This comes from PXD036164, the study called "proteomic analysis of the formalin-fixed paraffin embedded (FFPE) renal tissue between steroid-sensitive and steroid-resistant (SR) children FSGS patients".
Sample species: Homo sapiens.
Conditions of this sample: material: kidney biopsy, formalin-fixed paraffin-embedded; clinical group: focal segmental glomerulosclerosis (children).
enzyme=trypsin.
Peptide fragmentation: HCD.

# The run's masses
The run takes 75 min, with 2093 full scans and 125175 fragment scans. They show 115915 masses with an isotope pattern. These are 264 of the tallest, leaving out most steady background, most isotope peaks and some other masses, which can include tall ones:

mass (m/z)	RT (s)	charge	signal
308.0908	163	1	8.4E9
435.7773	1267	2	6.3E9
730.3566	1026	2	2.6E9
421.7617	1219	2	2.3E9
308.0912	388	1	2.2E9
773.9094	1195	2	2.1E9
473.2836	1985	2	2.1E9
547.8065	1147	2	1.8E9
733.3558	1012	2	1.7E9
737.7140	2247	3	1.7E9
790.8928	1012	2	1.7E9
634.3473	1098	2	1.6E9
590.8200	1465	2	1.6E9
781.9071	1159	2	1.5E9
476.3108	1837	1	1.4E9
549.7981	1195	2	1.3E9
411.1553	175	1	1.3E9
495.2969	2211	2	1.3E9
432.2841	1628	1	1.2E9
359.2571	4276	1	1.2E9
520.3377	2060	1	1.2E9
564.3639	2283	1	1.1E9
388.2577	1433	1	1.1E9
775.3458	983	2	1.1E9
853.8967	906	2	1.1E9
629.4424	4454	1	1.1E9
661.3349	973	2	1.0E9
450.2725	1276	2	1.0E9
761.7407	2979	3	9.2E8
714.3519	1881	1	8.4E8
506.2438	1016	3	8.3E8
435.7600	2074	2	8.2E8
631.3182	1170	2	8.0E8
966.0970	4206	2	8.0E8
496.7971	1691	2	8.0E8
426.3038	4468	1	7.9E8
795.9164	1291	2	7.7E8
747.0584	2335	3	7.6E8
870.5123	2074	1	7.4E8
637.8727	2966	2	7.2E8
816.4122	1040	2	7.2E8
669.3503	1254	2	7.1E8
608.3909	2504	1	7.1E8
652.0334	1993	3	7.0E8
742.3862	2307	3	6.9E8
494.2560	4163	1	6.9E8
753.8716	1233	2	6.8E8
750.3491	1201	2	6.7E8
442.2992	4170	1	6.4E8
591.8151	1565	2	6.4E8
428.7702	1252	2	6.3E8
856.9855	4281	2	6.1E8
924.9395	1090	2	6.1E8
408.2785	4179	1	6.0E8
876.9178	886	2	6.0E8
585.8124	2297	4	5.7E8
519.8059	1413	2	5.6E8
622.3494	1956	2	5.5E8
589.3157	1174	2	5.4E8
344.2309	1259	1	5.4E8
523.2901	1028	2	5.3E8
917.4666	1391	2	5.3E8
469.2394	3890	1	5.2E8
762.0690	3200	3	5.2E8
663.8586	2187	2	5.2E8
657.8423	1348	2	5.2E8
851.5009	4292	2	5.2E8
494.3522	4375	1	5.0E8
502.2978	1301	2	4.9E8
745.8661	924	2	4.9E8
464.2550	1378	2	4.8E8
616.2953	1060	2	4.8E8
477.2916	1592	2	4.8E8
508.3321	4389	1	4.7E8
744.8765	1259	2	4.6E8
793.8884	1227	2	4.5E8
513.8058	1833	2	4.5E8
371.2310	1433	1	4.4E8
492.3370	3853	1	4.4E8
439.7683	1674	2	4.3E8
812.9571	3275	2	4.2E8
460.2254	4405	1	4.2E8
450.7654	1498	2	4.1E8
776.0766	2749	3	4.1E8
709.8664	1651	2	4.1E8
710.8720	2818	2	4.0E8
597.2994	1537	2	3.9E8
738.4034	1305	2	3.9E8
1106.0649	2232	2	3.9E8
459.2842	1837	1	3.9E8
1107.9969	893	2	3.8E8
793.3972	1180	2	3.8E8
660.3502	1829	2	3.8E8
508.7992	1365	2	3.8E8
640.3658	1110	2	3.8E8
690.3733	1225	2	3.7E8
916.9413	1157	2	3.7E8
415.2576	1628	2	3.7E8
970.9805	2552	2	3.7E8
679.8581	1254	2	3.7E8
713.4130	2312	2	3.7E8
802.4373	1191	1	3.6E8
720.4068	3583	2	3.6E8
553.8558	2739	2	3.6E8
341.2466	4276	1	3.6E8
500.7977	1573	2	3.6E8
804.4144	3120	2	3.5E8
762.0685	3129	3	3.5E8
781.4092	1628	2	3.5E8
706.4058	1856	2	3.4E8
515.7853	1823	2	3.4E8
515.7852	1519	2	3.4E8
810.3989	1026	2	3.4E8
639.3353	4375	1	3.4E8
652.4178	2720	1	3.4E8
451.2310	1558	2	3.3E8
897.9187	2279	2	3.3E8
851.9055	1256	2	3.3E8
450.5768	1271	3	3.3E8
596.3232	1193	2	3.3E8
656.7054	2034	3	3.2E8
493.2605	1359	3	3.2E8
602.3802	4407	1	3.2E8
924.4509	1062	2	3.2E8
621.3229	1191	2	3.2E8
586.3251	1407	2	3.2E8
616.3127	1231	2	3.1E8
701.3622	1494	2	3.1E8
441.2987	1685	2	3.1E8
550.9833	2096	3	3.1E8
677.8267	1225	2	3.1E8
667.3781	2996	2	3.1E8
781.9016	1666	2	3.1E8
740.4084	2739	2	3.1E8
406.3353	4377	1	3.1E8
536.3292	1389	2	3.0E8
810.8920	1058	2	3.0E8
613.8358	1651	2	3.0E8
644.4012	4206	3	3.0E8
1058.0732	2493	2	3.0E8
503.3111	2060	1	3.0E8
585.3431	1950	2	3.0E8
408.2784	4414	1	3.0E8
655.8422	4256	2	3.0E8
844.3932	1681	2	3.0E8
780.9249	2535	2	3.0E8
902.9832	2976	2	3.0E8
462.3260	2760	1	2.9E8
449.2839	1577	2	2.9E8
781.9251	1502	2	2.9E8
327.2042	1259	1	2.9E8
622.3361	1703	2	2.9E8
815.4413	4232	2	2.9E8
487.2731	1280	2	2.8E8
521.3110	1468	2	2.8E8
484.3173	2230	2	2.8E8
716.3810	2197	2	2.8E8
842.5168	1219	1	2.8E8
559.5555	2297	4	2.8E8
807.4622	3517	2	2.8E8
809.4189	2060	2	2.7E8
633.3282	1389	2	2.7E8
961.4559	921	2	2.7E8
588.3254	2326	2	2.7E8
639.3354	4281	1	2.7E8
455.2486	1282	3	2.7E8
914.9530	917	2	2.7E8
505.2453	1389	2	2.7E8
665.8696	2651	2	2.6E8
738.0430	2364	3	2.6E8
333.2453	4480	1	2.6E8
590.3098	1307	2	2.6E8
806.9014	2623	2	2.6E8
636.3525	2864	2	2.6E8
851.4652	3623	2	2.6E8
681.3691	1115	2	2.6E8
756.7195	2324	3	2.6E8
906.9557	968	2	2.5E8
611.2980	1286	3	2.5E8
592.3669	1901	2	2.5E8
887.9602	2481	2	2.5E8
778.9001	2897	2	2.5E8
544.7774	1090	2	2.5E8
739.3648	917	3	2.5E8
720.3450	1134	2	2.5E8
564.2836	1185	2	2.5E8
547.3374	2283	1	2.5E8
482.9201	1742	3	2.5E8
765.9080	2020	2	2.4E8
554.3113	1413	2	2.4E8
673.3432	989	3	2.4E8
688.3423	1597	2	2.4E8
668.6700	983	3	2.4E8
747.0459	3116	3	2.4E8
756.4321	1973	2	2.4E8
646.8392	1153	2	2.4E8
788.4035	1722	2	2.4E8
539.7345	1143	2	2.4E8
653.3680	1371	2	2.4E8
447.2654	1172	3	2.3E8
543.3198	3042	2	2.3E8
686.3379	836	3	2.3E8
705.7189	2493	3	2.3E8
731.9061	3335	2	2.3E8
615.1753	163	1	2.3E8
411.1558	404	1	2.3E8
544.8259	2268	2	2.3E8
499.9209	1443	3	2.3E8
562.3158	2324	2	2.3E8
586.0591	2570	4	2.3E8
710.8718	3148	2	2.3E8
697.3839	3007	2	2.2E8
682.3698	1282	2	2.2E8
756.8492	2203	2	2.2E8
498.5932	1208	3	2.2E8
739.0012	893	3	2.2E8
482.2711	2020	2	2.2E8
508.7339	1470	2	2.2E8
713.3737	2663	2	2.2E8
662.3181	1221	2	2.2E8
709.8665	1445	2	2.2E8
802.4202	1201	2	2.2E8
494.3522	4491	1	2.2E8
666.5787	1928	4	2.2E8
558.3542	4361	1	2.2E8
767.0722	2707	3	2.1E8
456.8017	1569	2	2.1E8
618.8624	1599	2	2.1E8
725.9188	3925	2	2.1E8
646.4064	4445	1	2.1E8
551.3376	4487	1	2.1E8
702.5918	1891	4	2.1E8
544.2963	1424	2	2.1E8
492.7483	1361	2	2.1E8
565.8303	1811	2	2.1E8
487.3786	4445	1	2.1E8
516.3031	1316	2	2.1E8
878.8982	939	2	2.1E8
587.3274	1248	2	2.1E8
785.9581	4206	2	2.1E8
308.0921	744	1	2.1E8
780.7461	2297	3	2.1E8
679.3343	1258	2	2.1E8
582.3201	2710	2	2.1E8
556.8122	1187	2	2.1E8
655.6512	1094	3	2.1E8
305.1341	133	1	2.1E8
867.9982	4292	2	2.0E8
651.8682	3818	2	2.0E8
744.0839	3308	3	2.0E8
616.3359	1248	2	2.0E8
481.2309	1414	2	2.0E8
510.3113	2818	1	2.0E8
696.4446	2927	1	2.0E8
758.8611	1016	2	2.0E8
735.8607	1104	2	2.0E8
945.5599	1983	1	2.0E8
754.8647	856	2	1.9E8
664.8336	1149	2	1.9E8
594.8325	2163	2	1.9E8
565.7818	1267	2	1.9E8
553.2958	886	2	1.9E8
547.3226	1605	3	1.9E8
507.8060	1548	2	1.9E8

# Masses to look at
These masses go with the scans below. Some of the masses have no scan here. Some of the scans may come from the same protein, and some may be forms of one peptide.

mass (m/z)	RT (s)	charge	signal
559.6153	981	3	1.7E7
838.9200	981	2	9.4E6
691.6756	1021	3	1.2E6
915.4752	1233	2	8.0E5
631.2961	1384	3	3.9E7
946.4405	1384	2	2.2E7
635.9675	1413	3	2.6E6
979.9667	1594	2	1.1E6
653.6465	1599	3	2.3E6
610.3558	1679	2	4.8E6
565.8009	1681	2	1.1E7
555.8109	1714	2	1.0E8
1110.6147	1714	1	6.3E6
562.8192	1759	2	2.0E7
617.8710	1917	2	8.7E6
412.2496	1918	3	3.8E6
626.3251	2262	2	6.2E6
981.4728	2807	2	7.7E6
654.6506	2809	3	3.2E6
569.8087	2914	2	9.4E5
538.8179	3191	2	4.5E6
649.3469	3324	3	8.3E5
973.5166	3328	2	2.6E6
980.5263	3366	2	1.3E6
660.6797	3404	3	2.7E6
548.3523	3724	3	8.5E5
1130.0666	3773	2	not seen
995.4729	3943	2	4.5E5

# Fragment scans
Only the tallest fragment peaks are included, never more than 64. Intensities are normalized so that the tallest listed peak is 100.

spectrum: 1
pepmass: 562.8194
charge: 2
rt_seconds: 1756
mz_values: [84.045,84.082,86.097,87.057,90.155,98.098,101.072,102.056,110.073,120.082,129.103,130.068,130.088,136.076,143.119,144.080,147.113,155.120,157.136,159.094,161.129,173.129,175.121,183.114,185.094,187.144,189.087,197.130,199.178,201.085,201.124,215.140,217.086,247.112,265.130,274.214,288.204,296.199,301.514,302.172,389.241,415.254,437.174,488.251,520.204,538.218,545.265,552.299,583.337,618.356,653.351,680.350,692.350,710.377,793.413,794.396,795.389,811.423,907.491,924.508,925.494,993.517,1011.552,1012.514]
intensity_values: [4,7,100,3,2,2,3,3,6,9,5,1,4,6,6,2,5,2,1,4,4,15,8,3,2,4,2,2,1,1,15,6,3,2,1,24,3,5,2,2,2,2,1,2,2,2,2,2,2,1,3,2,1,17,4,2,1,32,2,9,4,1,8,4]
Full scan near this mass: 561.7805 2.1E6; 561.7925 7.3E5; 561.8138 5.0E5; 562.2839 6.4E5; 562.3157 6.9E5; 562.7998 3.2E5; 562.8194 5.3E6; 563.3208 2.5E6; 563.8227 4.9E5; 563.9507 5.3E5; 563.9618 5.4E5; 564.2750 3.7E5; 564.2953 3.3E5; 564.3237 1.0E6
Identified fragments: nothing assigned
Leading candidate: unassigned

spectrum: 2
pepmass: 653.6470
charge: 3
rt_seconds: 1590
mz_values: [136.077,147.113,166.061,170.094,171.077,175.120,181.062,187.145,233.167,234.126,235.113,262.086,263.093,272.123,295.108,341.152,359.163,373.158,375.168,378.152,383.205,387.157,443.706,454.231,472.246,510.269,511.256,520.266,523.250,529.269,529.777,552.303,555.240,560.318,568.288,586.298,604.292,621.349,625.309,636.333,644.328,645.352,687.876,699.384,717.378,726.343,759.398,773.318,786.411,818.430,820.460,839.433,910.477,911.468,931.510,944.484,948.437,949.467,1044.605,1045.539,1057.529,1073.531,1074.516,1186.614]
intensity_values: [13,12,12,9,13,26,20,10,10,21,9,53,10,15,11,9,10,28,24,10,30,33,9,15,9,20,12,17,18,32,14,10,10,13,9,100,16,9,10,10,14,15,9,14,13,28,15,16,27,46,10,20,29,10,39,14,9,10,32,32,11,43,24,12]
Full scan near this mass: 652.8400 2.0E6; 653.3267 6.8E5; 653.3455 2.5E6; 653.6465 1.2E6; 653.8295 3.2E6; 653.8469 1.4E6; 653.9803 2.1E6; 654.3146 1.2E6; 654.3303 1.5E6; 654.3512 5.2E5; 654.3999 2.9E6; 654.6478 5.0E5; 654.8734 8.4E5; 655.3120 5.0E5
Identified fragments:
136.077,imm. Y
166.061,b1
175.120,y1
295.108,b2
378.152,b6-H2O^2+
387.157,b6^2+
443.706,b7^2+
510.269,y4
625.309,y5
726.343,y6
759.398,y13^2+
773.318,b6
839.433,y7
910.477,y8
1073.531,y9
1186.614,y10
Leading candidate: (fo)-HEM(ox)PPHIYAITDTAYR [0.80]
Protein: Myosin-9 (MYH9, P35579), if the peptide is right

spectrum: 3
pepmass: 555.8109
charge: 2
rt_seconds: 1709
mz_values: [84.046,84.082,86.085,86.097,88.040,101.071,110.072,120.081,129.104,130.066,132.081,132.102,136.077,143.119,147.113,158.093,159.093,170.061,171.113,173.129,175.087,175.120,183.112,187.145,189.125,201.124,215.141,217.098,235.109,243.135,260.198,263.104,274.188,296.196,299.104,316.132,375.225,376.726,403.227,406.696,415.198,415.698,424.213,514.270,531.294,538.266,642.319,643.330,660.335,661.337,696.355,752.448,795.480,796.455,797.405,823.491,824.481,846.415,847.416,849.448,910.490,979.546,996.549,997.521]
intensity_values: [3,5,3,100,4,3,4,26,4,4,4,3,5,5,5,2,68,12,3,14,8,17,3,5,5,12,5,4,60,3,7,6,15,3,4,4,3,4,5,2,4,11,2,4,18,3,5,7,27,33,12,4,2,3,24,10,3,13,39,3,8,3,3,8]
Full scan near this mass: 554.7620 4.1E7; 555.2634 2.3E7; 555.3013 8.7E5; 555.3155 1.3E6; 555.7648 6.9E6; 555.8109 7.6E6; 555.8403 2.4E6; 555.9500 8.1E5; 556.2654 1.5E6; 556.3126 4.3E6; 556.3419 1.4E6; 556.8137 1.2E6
Identified fragments:
84.082,imm. K-NH3
86.097,imm. L/I
88.040,imm. D
129.104,y1-H2O
136.077,imm. Y
147.113,y1
173.129,a2
183.112,b2-H2O
201.124,b2
260.198,y2
296.196,b3-H2O
375.225,y3
696.355,y6
797.405,y7
910.490,y8
997.521,y9
Leading candidate: LSITGTYDLK [0.99]
Protein: Alpha-1-antitrypsin (SERPINA1, P01009)

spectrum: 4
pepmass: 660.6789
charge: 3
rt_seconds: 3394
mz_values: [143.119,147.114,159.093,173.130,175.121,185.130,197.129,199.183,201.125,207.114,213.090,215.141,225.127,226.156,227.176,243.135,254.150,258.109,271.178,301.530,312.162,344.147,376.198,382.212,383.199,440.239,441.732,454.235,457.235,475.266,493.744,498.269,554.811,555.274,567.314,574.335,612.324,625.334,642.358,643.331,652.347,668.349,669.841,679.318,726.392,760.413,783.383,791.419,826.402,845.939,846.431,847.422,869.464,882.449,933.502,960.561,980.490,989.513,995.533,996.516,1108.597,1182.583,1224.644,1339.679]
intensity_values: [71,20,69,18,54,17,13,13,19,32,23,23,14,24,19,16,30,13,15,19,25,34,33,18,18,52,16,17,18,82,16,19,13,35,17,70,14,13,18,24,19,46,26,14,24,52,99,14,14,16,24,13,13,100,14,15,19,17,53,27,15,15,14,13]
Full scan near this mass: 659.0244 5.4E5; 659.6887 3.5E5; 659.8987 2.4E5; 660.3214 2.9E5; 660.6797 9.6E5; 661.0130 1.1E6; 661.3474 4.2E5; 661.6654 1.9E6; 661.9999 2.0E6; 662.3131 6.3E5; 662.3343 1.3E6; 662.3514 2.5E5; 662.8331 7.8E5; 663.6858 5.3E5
Identified fragments:
175.121,y1
215.141,a2
225.127,b2-H2O
243.135,b2
344.147,internal-LDD
440.239,y3
441.732,y7^2+
457.235,internal-LDDL
498.269,y8^2+
554.811,y9^2+
555.274,y4
612.324,y10^2+
668.349,y5
669.841,y11^2+
726.392,y12^2+
783.383,y6
882.449,y7
995.533,y8
1108.597,y9
Leading candidate: LEE(me)E(me)LDDLLVDLDHQR [0.85]
Protein: Myosin-9 (MYH9, P35579) (or a close relative)

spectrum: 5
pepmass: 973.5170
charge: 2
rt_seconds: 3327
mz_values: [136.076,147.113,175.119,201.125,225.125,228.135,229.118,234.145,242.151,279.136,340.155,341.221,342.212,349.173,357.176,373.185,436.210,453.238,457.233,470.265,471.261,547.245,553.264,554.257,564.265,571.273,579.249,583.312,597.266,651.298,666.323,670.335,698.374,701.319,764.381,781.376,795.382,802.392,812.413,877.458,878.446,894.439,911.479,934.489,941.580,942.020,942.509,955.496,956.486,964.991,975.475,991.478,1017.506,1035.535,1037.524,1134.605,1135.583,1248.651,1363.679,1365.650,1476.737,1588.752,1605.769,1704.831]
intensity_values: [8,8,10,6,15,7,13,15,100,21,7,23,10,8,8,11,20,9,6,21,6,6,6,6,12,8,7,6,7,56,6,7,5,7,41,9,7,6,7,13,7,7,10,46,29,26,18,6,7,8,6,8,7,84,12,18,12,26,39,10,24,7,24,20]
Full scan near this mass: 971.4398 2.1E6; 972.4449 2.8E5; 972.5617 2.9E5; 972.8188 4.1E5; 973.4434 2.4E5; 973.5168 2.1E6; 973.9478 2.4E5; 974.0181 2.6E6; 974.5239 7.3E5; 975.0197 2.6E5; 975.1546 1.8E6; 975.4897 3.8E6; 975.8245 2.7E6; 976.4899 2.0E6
Identified fragments:
147.113,y1
201.125,internal-VT
225.125,b2-NH3
228.135,internal-QV
229.118,internal-VE
234.145,y2
242.151,b2
341.221,b3
349.173,y3
357.176,internal-QVE
436.210,y4
453.238,b4-NH3
457.233,internal-VELD
470.265,b4
547.245,y5-NH3
564.265,y5
651.298,y6
698.374,b6
764.381,y7
795.382,b7-NH3
812.413,b7
877.458,y8
911.479,b8
934.489,y9
964.991,precursor-NH3^2+
1017.506,y10-H2O
1035.535,y10
1134.605,y11
1248.651,y12
1363.679,y13
1476.737,y14
1588.752,y15-NH3
Leading candidate: LQVELDNVTGLLSQSDSK [0.99]
Protein: Myosin-9 (MYH9, P35579)

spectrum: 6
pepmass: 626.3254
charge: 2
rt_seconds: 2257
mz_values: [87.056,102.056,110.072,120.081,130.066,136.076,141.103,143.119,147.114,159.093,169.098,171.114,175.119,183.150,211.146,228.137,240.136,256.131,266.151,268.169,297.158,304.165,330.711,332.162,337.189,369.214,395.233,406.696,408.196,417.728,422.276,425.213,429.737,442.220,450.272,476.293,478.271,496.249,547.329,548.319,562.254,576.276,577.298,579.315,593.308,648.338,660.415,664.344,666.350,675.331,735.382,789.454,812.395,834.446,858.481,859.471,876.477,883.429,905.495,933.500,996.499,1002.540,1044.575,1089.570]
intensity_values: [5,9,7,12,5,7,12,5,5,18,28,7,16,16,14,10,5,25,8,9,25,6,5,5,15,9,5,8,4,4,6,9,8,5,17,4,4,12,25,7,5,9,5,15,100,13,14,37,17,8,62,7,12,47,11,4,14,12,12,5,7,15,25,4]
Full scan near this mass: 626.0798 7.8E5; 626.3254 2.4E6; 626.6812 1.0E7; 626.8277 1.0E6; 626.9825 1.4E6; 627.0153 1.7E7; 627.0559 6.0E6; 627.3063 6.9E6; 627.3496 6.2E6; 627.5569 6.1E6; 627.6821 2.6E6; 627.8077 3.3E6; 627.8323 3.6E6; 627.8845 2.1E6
Identified fragments:
102.056,imm. E
110.072,imm. H
175.119,y1
228.137,a3
256.131,b3
304.165,y2
369.214,b4
406.696,y6^2+
442.220,y7^2+
562.254,y4
577.298,b6
675.331,y5
812.395,y6
883.429,y7
996.499,y8
Leading candidate: (fo)-AGVLAHLEEER [0.70]
Protein: Myosin-9 (MYH9, P35579) (or a close relative), if the peptide is right

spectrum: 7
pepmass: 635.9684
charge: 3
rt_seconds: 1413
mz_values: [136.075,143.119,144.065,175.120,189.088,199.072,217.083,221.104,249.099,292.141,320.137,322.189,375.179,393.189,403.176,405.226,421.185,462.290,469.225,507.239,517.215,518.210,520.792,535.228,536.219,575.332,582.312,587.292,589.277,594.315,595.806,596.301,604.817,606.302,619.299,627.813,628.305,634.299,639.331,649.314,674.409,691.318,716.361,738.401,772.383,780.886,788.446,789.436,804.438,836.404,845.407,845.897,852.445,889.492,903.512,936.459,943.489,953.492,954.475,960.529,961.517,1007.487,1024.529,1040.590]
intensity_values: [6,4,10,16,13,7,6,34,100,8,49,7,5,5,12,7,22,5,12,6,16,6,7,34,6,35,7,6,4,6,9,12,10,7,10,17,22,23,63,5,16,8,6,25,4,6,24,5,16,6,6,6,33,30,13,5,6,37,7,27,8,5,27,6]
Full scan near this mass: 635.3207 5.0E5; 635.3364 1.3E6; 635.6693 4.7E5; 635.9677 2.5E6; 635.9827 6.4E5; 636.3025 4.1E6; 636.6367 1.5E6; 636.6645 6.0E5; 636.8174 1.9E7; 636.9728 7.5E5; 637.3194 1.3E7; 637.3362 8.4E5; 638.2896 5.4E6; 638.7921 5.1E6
Identified fragments: nothing assigned
Leading candidate: not identified

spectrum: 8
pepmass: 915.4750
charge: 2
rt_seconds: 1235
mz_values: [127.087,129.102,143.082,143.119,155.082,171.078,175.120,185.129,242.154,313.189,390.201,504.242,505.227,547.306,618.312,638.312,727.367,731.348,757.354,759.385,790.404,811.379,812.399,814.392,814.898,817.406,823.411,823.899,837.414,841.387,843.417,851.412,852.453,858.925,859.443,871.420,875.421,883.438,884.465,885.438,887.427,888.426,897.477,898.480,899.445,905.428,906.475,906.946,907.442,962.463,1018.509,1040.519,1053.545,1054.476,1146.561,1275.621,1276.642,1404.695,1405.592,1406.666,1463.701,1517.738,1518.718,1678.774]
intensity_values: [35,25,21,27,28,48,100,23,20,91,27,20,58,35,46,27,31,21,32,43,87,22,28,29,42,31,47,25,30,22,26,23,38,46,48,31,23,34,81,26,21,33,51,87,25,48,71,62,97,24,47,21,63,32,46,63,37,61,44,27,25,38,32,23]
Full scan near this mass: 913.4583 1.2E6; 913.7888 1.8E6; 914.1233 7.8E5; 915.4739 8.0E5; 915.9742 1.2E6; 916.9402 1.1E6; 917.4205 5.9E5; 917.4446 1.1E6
Identified fragments:
175.120,y1
185.129,b2
313.189,b3
638.312,y10^2+
759.385,y12^2+
790.404,y6
812.399,b7
814.392,y13-H2O^2+
814.898,y13-NH3^2+
823.411,y13^2+
858.925,y14^2+
887.427,y7-H2O
905.428,y7
906.475,precursor-H2O^2+
906.946,precursor-NH3^2+
907.442,precursor-NH3^2+ 13C
1018.509,y8
1040.519,b9
1146.561,y9
1275.621,y10
1517.738,y12
Leading candidate: IAQLEEQLDNETK(me)ER [0.50] or IAQLEEQLDNE(me)TKER [0.20] or IAQLEEQLDNETKE(me)R [0.20]
Protein: Myosin-9 (MYH9, P35579)

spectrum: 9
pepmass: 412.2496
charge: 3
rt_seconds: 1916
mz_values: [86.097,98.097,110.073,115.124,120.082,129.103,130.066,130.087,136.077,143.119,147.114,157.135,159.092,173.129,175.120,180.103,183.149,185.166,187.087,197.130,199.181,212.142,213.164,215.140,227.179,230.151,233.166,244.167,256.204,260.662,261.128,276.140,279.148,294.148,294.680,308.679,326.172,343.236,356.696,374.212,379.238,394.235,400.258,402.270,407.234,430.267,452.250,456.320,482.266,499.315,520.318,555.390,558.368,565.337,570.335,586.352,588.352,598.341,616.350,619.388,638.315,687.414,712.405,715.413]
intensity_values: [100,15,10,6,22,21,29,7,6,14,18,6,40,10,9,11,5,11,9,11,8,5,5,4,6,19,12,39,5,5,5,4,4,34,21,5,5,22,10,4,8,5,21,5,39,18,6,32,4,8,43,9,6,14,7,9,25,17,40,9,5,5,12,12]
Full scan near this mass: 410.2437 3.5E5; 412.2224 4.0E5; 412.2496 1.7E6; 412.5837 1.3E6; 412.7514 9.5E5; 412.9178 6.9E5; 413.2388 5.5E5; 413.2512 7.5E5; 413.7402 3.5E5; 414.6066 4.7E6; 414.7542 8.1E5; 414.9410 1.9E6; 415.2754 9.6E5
Identified fragments:
86.097,imm. L/I
115.124,a1
129.103,y1-H2O
130.087,y1-NH3
147.114,y1
159.092,imm. W
230.151,y2-CH4SO
256.204,b2
260.662,y4^2+
261.128,internal-LM(ox)
276.140,y2-H2O
294.148,y2
308.679,b5^2+
343.236,b3
374.212,internal-LLM(ox)
402.270,a4
407.234,y3
430.267,b4
456.320,y4-CH4SO
520.318,y4
555.390,y5-CH4SO
588.352,a5
598.341,b5-H2O
616.350,b5
619.388,y5
715.413,b6
Leading candidate: K(me)LSSWVLLM(ox)K [0.90]
Protein: Alpha-1-antitrypsin (SERPINA1, P01009)

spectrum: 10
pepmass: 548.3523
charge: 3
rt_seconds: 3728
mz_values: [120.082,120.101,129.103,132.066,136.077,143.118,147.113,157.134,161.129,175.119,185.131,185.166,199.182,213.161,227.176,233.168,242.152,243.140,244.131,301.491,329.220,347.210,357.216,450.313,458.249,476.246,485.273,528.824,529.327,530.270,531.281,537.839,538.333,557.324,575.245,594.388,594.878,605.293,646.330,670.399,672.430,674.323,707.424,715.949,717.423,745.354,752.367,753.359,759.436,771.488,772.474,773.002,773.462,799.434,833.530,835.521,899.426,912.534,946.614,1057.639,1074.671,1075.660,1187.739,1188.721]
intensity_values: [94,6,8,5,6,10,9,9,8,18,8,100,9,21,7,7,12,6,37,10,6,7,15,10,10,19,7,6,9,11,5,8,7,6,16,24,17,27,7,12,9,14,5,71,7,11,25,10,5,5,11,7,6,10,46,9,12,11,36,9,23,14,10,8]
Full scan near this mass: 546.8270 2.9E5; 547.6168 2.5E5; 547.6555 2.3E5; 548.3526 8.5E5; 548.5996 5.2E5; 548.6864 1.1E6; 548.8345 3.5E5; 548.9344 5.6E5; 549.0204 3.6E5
Identified fragments:
120.082,imm. F
129.103,y1-H2O
147.113,y1
185.166,a2
213.161,b2
242.152,internal-LQ
244.131,internal-SGV
329.220,a4
357.216,b4
450.313,y3
529.327,y9-NH3^2+
537.839,y9^2+
594.388,y10^2+
672.430,y12^2+
707.424,y13-NH3^2+
715.949,y13^2+
772.474,y14^2+
833.530,y7
946.614,y8
1057.639,y9-NH3
1074.671,y9
1187.739,y10
Leading candidate: VISGVLQLGNIVFK(me2)K [0.85]
Protein: Myosin-9 (MYH9, P35579)

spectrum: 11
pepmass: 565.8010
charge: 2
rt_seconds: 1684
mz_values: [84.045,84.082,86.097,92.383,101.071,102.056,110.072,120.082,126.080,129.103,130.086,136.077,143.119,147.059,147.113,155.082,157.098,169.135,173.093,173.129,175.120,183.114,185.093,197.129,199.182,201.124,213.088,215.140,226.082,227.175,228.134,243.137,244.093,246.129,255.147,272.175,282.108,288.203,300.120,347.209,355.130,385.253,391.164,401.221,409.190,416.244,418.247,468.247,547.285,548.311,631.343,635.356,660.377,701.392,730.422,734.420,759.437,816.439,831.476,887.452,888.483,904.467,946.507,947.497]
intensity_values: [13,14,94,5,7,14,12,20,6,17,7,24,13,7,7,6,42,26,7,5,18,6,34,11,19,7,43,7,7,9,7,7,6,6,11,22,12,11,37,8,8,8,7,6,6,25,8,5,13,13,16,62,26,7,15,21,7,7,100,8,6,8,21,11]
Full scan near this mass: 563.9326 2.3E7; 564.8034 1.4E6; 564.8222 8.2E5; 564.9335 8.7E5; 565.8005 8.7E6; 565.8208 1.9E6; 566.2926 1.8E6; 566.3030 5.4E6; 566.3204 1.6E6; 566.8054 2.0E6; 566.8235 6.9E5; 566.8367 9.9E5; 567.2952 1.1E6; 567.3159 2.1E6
Identified fragments:
86.097,imm. L/I
136.077,imm. Y
157.098,a2
169.135,internal-PV-CO
175.120,y1
185.093,b2
197.129,internal-PV
213.088,internal-PD
255.147,y2-NH3
272.175,y2
282.108,b3-H2O
300.120,b3
385.253,y3
416.244,y7^2+
548.311,y4
635.356,y5
734.420,y6
831.476,y7
946.507,y8
Leading candidate: SPDPVSYIPR [0.99]
Protein: UDP-glucuronosyltransferase 1A6 (UGT1A6, P19224)

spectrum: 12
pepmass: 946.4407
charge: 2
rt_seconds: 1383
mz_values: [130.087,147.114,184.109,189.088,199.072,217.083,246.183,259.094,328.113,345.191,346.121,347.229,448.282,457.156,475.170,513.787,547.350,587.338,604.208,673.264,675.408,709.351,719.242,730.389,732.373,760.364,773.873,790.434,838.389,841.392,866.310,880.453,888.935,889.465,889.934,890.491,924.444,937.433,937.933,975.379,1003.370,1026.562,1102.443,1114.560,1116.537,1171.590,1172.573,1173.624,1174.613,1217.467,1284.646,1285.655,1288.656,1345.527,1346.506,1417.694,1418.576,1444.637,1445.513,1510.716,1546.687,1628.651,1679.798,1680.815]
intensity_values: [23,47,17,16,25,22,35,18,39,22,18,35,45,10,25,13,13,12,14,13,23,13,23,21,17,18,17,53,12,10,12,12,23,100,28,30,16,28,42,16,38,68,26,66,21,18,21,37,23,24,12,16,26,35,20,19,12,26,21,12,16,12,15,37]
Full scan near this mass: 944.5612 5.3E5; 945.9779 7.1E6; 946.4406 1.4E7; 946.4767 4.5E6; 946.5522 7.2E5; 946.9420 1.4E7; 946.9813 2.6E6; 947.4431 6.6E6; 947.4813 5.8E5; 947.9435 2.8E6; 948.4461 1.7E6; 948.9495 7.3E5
Identified fragments:
130.087,y1-NH3
147.114,y1
189.088,a2
199.072,b2-H2O
217.083,b2
246.183,y2
259.094,internal-EE
328.113,b3-H2O
346.121,b3
347.229,y3
448.282,y4
457.156,b4-H2O
475.170,b4
513.787,y9^2+
547.350,y5
604.208,b5
673.264,b11^2+
675.408,y6
709.351,y12^2+
719.242,b6
773.873,y13^2+
790.434,y7
838.389,y14^2+
866.310,b7
888.935,y15^2+
937.433,precursor-H2O^2+
937.933,precursor-NH3^2+
975.379,a8
1003.370,b8
1026.562,y9
1102.443,b9
1173.624,y10
1217.467,b10
1288.656,y11
1345.527,b11
1417.694,y12
Leading candidate: DTEEEDFHVDQVTTVK [0.99]
Protein: Alpha-1-antitrypsin (SERPINA1, P01009)

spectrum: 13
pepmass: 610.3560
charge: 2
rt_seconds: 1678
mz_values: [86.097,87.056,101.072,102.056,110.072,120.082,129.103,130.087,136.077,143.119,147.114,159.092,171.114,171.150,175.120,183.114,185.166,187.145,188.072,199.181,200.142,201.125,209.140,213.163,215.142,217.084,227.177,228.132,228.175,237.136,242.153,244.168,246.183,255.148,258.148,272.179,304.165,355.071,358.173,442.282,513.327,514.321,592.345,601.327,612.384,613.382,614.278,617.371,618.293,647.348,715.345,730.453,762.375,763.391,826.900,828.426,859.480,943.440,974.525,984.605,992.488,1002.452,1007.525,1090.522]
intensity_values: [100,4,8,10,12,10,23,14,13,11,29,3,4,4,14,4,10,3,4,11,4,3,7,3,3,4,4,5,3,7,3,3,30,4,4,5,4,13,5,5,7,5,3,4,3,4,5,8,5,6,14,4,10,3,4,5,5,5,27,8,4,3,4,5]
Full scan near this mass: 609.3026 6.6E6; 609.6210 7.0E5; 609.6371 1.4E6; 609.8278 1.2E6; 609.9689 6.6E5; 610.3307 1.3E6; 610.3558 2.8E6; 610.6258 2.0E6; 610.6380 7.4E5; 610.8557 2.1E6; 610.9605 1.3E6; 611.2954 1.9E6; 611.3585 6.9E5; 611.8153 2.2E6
Identified fragments: nothing assigned
Leading candidate: none found

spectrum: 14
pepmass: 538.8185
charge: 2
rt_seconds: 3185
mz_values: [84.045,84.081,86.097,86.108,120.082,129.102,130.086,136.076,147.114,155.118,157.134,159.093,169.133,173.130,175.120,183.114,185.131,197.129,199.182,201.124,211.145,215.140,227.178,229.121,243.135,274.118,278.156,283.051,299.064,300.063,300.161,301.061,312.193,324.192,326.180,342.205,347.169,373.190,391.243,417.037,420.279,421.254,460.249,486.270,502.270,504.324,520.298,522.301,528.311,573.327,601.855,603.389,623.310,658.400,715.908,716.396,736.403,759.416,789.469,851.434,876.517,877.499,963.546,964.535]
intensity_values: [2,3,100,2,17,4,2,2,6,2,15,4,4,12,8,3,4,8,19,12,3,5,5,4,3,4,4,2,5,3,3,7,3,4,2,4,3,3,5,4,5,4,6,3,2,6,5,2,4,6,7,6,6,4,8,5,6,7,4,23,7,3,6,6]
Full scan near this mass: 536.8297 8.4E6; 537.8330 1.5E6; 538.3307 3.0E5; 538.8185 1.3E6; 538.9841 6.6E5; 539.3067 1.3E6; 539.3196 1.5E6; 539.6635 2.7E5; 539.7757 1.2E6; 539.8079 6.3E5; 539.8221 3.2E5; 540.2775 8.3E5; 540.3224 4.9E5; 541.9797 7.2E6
Identified fragments:
84.081,imm. K-NH3
86.097,imm. L/I
129.102,y1-H2O
130.086,y1-NH3
147.114,y1
159.093,imm. W
173.130,a2
183.114,b2-H2O
201.124,b2
278.156,y2
373.190,internal-SWV
391.243,y3
504.324,y4
603.389,y5
789.469,y6
876.517,y7
963.546,y8
Leading candidate: LSSWVLLMK [0.99]
Protein: Alpha-1-antitrypsin (SERPINA1, P01009)

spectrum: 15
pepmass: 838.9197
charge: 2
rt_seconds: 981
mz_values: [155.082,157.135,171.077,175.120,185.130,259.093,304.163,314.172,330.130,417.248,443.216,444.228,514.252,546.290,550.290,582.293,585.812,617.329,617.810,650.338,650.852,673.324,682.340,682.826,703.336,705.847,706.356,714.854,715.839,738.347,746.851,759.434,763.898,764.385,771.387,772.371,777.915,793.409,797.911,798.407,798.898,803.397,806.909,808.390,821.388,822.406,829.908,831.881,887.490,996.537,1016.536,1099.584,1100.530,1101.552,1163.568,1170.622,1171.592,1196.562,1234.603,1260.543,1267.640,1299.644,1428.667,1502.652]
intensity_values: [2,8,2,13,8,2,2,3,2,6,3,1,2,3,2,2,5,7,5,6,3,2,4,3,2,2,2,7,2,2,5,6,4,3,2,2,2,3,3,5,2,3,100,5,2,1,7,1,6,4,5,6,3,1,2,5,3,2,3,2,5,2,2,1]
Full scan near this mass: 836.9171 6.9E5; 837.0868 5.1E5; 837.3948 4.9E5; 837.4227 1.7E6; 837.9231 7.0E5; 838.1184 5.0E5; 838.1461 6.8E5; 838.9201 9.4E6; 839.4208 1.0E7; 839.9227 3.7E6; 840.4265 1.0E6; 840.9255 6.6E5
Identified fragments:
157.135,a2
175.120,y1
185.130,b2
304.163,y2
314.172,b3
330.130,internal-EEA
417.248,y3
443.216,b4
514.252,b5
546.290,y4
550.290,y9-CH4SO^2+
582.293,y9^2+
585.812,y10-CH4SO^2+
617.329,y5
617.810,y10^2+
673.324,y11-H2O^2+
682.340,y11^2+
714.854,y12-CH4SO^2+
738.347,y12-NH3^2+
746.851,y12^2+
759.434,y6
803.397,y13^2+
806.909,precursor-CH4SO^2+
829.908,precursor-H2O^2+
887.490,y7
1016.536,y8
1099.584,y9-CH4SO
1163.568,y9
1170.622,y10-CH4SO
1234.603,y10
Leading candidate: ALEEAM(ox)EQK(me)AELER [0.90]
Protein: Myosin-9 (MYH9, P35579)

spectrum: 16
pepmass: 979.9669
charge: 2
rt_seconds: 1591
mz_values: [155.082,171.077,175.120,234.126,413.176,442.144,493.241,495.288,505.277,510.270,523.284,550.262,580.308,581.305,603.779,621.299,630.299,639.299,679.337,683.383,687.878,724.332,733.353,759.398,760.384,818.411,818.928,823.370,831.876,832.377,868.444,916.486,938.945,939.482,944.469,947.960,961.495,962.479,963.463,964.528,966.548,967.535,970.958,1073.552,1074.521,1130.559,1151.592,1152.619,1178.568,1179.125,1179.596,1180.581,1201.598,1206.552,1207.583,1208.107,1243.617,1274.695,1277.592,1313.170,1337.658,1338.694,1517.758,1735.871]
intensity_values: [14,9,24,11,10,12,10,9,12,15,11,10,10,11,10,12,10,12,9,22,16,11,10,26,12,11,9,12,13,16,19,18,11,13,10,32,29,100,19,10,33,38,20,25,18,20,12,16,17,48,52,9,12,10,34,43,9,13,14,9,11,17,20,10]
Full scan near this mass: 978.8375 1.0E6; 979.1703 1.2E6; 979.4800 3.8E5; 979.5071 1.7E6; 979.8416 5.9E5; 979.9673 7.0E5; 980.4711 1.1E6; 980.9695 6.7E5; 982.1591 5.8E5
Identified fragments: nothing assigned
Leading candidate: none found

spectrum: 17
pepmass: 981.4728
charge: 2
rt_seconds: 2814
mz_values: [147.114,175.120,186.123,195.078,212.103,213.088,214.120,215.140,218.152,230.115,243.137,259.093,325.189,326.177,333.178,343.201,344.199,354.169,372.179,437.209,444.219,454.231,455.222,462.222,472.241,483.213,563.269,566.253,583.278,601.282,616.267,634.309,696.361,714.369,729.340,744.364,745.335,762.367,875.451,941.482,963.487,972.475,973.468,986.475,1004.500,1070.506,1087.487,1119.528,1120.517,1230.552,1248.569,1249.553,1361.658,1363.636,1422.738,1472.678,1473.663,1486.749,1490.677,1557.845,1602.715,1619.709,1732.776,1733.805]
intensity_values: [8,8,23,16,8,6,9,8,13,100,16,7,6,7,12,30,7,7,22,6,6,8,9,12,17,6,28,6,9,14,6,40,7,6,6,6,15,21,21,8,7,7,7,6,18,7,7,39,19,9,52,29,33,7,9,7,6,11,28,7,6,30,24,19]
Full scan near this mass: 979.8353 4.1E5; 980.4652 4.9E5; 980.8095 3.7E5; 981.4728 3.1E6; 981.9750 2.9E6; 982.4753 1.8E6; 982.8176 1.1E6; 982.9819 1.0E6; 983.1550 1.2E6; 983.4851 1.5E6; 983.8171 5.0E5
Identified fragments:
147.114,y1
212.103,b2-H2O
213.088,b2-NH3
215.140,internal-LE-CO
218.152,y2
230.115,b2
243.137,internal-LE
259.093,internal-EE
325.189,b3-H2O
326.177,b3-NH3
333.178,y3
343.201,b3
354.169,internal-LEE-H2O
372.179,internal-LEE
444.219,y4-H2O
454.231,b4-H2O
455.222,b4-NH3
462.222,y4
472.241,b4
563.269,y5
583.278,b5-H2O
601.282,b5
616.267,y11-NH3^2+
634.309,y6
696.361,b6-H2O
714.369,b6
744.364,y7-H2O
745.335,y7-NH3
762.367,y7
875.451,y8
972.475,precursor-H2O^2+
986.475,y9-H2O
1004.500,y9
1087.487,b9
1119.528,y10
1230.552,y11-H2O
1248.569,y11
1361.658,y12
1472.678,y13-H2O
1473.663,y13-NH3
1490.677,y13
1602.715,y14-NH3
1619.709,y14
Leading candidate: TQLEELEDELQATEDAK [0.99]
Protein: Myosin-9 (MYH9, P35579) (or a close relative)

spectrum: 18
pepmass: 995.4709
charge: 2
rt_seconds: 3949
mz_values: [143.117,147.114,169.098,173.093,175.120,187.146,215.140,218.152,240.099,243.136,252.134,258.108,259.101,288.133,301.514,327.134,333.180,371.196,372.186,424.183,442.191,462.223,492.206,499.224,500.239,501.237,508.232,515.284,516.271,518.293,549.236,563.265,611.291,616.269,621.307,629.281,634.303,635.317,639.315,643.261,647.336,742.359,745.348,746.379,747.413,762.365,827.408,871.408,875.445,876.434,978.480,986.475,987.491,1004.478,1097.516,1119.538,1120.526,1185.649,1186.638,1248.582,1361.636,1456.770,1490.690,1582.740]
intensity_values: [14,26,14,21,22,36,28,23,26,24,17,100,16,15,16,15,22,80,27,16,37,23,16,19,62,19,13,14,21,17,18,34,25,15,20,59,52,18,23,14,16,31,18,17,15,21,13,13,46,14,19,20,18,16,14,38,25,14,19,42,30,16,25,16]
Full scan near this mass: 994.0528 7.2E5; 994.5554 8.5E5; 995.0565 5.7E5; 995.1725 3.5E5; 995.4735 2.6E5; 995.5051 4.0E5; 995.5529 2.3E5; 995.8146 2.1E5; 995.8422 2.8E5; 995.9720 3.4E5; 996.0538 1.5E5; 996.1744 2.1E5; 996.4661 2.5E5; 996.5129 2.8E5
Compared with scan 17, the neutral mass is about 28.00 Da heavier. Recurring here: scan 17's y6, y7, y8, y9, y10, y11, y12 and y13. Shifted by that mass: scan 17's b2 to 258.108, b3 to 371.196, b4 to 500.239, b5 to 629.281, b6 to 742.359.
Identified fragments:
147.114,y1
173.093,internal-AT
215.140,internal-LE-CO
218.152,y2
240.099,b2-H2O
243.136,internal-LE
258.108,b2
333.180,y3
371.196,b3
462.223,y4
500.239,b4
563.265,y5
616.269,y11-NH3^2+
629.281,b5
634.303,y6
742.359,b6
745.348,y7-NH3
762.365,y7
871.408,b7
875.445,y8
986.475,y9-H2O
1004.478,y9
1119.538,y10
1248.582,y11
1361.636,y12
1490.690,y13
Leading candidate: (fo)-TQLEELEDELQATEDAK [0.90]
Protein: Myosin-9 (MYH9, P35579) (or a close relative)

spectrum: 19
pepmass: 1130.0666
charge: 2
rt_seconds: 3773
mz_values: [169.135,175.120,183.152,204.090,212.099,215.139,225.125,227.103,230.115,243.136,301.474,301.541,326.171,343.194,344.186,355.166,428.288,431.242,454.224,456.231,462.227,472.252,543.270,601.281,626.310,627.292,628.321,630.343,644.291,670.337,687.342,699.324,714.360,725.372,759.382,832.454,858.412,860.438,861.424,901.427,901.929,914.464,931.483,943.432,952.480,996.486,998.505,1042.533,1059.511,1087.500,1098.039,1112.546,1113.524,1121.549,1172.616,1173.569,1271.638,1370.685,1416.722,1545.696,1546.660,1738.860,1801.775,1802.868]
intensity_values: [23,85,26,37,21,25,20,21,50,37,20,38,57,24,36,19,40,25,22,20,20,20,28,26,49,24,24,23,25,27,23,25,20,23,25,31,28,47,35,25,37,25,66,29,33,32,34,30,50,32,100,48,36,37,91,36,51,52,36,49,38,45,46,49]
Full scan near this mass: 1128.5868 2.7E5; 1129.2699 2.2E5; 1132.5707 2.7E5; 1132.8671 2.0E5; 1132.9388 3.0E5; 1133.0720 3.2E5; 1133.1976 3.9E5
Relative to scan 17, the neutral mass is about 297.19 Da heavier. Recurring here: that scan's b2, b3, b5, b6 and b9. Moved by the same mass: that scan's y5 to 860.438 (y7 here), y6 to 931.483 (y8 here), y8 to 1172.616 (y10 here), y10 to 1416.722 (y12 here).
Identified fragments:
175.120,y1
212.099,b2-H2O
230.115,b2
326.171,b3-NH3
343.194,b3
454.224,b4-H2O
601.281,b5
714.360,b6
860.438,y7
914.464,y8-NH3
931.483,y8
1042.533,y9-NH3
1087.500,b9
1121.549,precursor-NH3^2+
1172.616,y10
1416.722,y12
Leading candidate: TQLEELEDELQATEDAK(fo)LR [0.85]
Protein: Myosin-9 (MYH9, P35579) (or a close relative)

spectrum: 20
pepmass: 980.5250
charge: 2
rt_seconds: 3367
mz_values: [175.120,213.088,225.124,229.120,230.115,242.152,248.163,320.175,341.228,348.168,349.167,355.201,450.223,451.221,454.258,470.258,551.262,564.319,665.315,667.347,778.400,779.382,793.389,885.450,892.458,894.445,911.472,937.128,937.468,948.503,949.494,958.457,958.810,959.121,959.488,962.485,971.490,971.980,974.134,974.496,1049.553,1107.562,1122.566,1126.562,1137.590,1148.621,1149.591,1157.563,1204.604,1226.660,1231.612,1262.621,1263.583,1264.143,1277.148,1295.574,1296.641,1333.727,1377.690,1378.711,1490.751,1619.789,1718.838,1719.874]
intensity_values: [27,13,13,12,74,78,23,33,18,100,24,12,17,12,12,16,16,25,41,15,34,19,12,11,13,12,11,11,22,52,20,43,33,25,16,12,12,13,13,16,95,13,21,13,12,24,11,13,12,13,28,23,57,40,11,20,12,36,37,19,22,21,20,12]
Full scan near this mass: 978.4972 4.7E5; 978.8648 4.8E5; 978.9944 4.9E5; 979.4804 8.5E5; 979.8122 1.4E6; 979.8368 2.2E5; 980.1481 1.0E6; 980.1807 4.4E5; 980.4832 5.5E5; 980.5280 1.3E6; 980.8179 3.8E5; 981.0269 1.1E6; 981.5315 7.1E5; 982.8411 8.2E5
Identified fragments: nothing assigned
Leading candidate: not identified

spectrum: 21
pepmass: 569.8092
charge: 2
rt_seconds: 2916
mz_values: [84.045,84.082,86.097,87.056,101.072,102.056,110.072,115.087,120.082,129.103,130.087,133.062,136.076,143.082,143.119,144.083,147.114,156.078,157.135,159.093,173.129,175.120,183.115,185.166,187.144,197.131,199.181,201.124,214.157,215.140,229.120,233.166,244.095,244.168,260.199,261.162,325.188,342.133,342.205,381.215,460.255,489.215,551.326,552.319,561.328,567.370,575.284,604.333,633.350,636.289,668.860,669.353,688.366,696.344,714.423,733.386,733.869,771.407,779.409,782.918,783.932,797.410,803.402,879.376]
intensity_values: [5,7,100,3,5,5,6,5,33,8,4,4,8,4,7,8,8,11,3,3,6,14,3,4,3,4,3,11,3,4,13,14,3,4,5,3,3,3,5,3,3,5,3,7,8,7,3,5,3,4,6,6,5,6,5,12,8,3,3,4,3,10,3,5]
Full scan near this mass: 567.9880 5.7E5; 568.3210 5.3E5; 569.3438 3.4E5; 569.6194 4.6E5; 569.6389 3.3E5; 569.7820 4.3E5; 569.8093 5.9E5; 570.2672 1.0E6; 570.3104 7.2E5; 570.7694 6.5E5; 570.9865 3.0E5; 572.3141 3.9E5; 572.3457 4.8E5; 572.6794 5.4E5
Relative to scan 3, this peptide measures about 28.00 Da heavier. The peaks in common include scan 3's y1, y2 and y7. Moved by the same mass: that scan's b2 to 229.120.
Identified fragments:
84.082,imm. K-NH3
86.097,imm. L/I
129.103,y1-H2O
130.087,y1-NH3
136.076,imm. Y
147.114,y1
201.124,a2
229.120,b2
260.199,y2
342.205,b3
797.410,y7
Leading candidate: (fo)-LSITGTYDLK [0.60]
Protein: Alpha-1-antitrypsin (SERPINA1, P01009), if the peptide is right

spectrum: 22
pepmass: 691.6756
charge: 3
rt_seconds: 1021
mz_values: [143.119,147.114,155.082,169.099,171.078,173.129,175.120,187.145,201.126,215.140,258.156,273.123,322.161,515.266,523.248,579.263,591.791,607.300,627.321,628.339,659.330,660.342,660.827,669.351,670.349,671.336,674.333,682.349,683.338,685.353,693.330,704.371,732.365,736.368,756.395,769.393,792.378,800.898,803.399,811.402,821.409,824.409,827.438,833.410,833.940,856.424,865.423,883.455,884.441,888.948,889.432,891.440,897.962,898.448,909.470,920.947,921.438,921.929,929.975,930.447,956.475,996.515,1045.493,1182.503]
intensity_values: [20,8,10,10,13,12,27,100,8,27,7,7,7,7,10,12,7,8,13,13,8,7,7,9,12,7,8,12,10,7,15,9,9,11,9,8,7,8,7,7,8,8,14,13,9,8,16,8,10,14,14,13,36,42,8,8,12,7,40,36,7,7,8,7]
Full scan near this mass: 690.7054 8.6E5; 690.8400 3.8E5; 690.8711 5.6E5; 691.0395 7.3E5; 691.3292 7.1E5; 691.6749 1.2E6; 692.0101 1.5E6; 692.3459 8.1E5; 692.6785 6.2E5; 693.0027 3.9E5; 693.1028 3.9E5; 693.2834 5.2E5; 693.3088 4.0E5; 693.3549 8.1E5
Identified fragments:
175.120,y1
187.145,a2
215.140,b2
258.156,y2-CH4SO
322.161,y2
579.263,y4
591.791,b10^2+
627.321,b11^2+
674.333,y5-H2O
736.368,y12^2+
792.378,y13-NH3^2+
800.898,y13^2+
803.399,b14-NH3^2+
827.438,y7-CH4SO
856.424,y14-H2O^2+
865.423,y14^2+
884.441,b8-H2O
891.440,y7
920.947,y15-H2O^2+
921.438,y15-NH3^2+
Leading candidate: TLEEEAKTHE(me)AQIQEM(ox)R [0.40] or TLEEEAK(me)THEAQIQEM(ox)R [0.40]
Protein: Myosin-9 (MYH9, P35579), if the peptide is right

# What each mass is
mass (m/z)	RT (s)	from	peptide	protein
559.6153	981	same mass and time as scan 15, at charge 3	ALEEAM(ox)EQK(me)AELER	MYH9
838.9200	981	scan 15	ALEEAM(ox)EQK(me)AELER	MYH9
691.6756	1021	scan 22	TLEEEAKTHE(me)AQIQEM(ox)R (only a guess)	MYH9, if the peptide is right
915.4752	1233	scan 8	IAQLEEQLDNETK(me)ER (site uncertain)	MYH9
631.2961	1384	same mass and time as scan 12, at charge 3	DTEEEDFHVDQVTTVK	SERPINA1
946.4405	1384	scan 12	DTEEEDFHVDQVTTVK	SERPINA1
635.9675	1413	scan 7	unknown	-
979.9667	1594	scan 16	unknown	-
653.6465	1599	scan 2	(fo)-HEM(ox)PPHIYAITDTAYR (uncertain)	MYH9, if the peptide is right
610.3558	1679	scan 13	unknown	-
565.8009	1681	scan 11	SPDPVSYIPR	UGT1A6
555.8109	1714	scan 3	LSITGTYDLK	SERPINA1
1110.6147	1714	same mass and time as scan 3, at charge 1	LSITGTYDLK	SERPINA1
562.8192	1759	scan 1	unknown	-
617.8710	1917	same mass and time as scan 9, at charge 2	K(me)LSSWVLLM(ox)K	SERPINA1
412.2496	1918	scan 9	K(me)LSSWVLLM(ox)K	SERPINA1
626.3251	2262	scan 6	(fo)-AGVLAHLEEER (uncertain)	MYH9 (or a close relative), if the peptide is right
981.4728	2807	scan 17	TQLEELEDELQATEDAK	MYH9 (or a close relative)
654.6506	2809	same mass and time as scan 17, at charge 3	TQLEELEDELQATEDAK	MYH9 (or a close relative)
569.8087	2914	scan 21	(fo)-LSITGTYDLK (uncertain)	SERPINA1, if the peptide is right
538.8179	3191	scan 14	LSSWVLLMK	SERPINA1
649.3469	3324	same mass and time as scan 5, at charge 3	LQVELDNVTGLLSQSDSK	MYH9
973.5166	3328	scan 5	LQVELDNVTGLLSQSDSK	MYH9
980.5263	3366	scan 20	unknown	-
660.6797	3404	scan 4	LEE(me)E(me)LDDLLVDLDHQR	MYH9 (or a close relative)
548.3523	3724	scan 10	VISGVLQLGNIVFK(me2)K	MYH9
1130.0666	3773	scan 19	TQLEELEDELQATEDAK(fo)LR	MYH9 (or a close relative)
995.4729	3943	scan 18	(fo)-TQLEELEDELQATEDAK	MYH9 (or a close relative)

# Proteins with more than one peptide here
- Scans 3, 9, 12 and 14: 4 peptides of Alpha-1-antitrypsin (SERPINA1, P01009). These scans cover residues 226-241, 258-267 and 315-324 of its 418 residues. Scan 21 may belong here too.
- Scans 4, 5, 8, 10, 15, 17, 18 and 19: 7 peptides of Myosin-9 (MYH9, P35579). These scans cover residues 342-356, 1278-1295, 1418-1433, 1484-1497, 1539-1557 and 1816-1830 of its 1960 residues. 3 of the peptides could also come from a close relative. Scans 2, 6 and 22 may belong here too.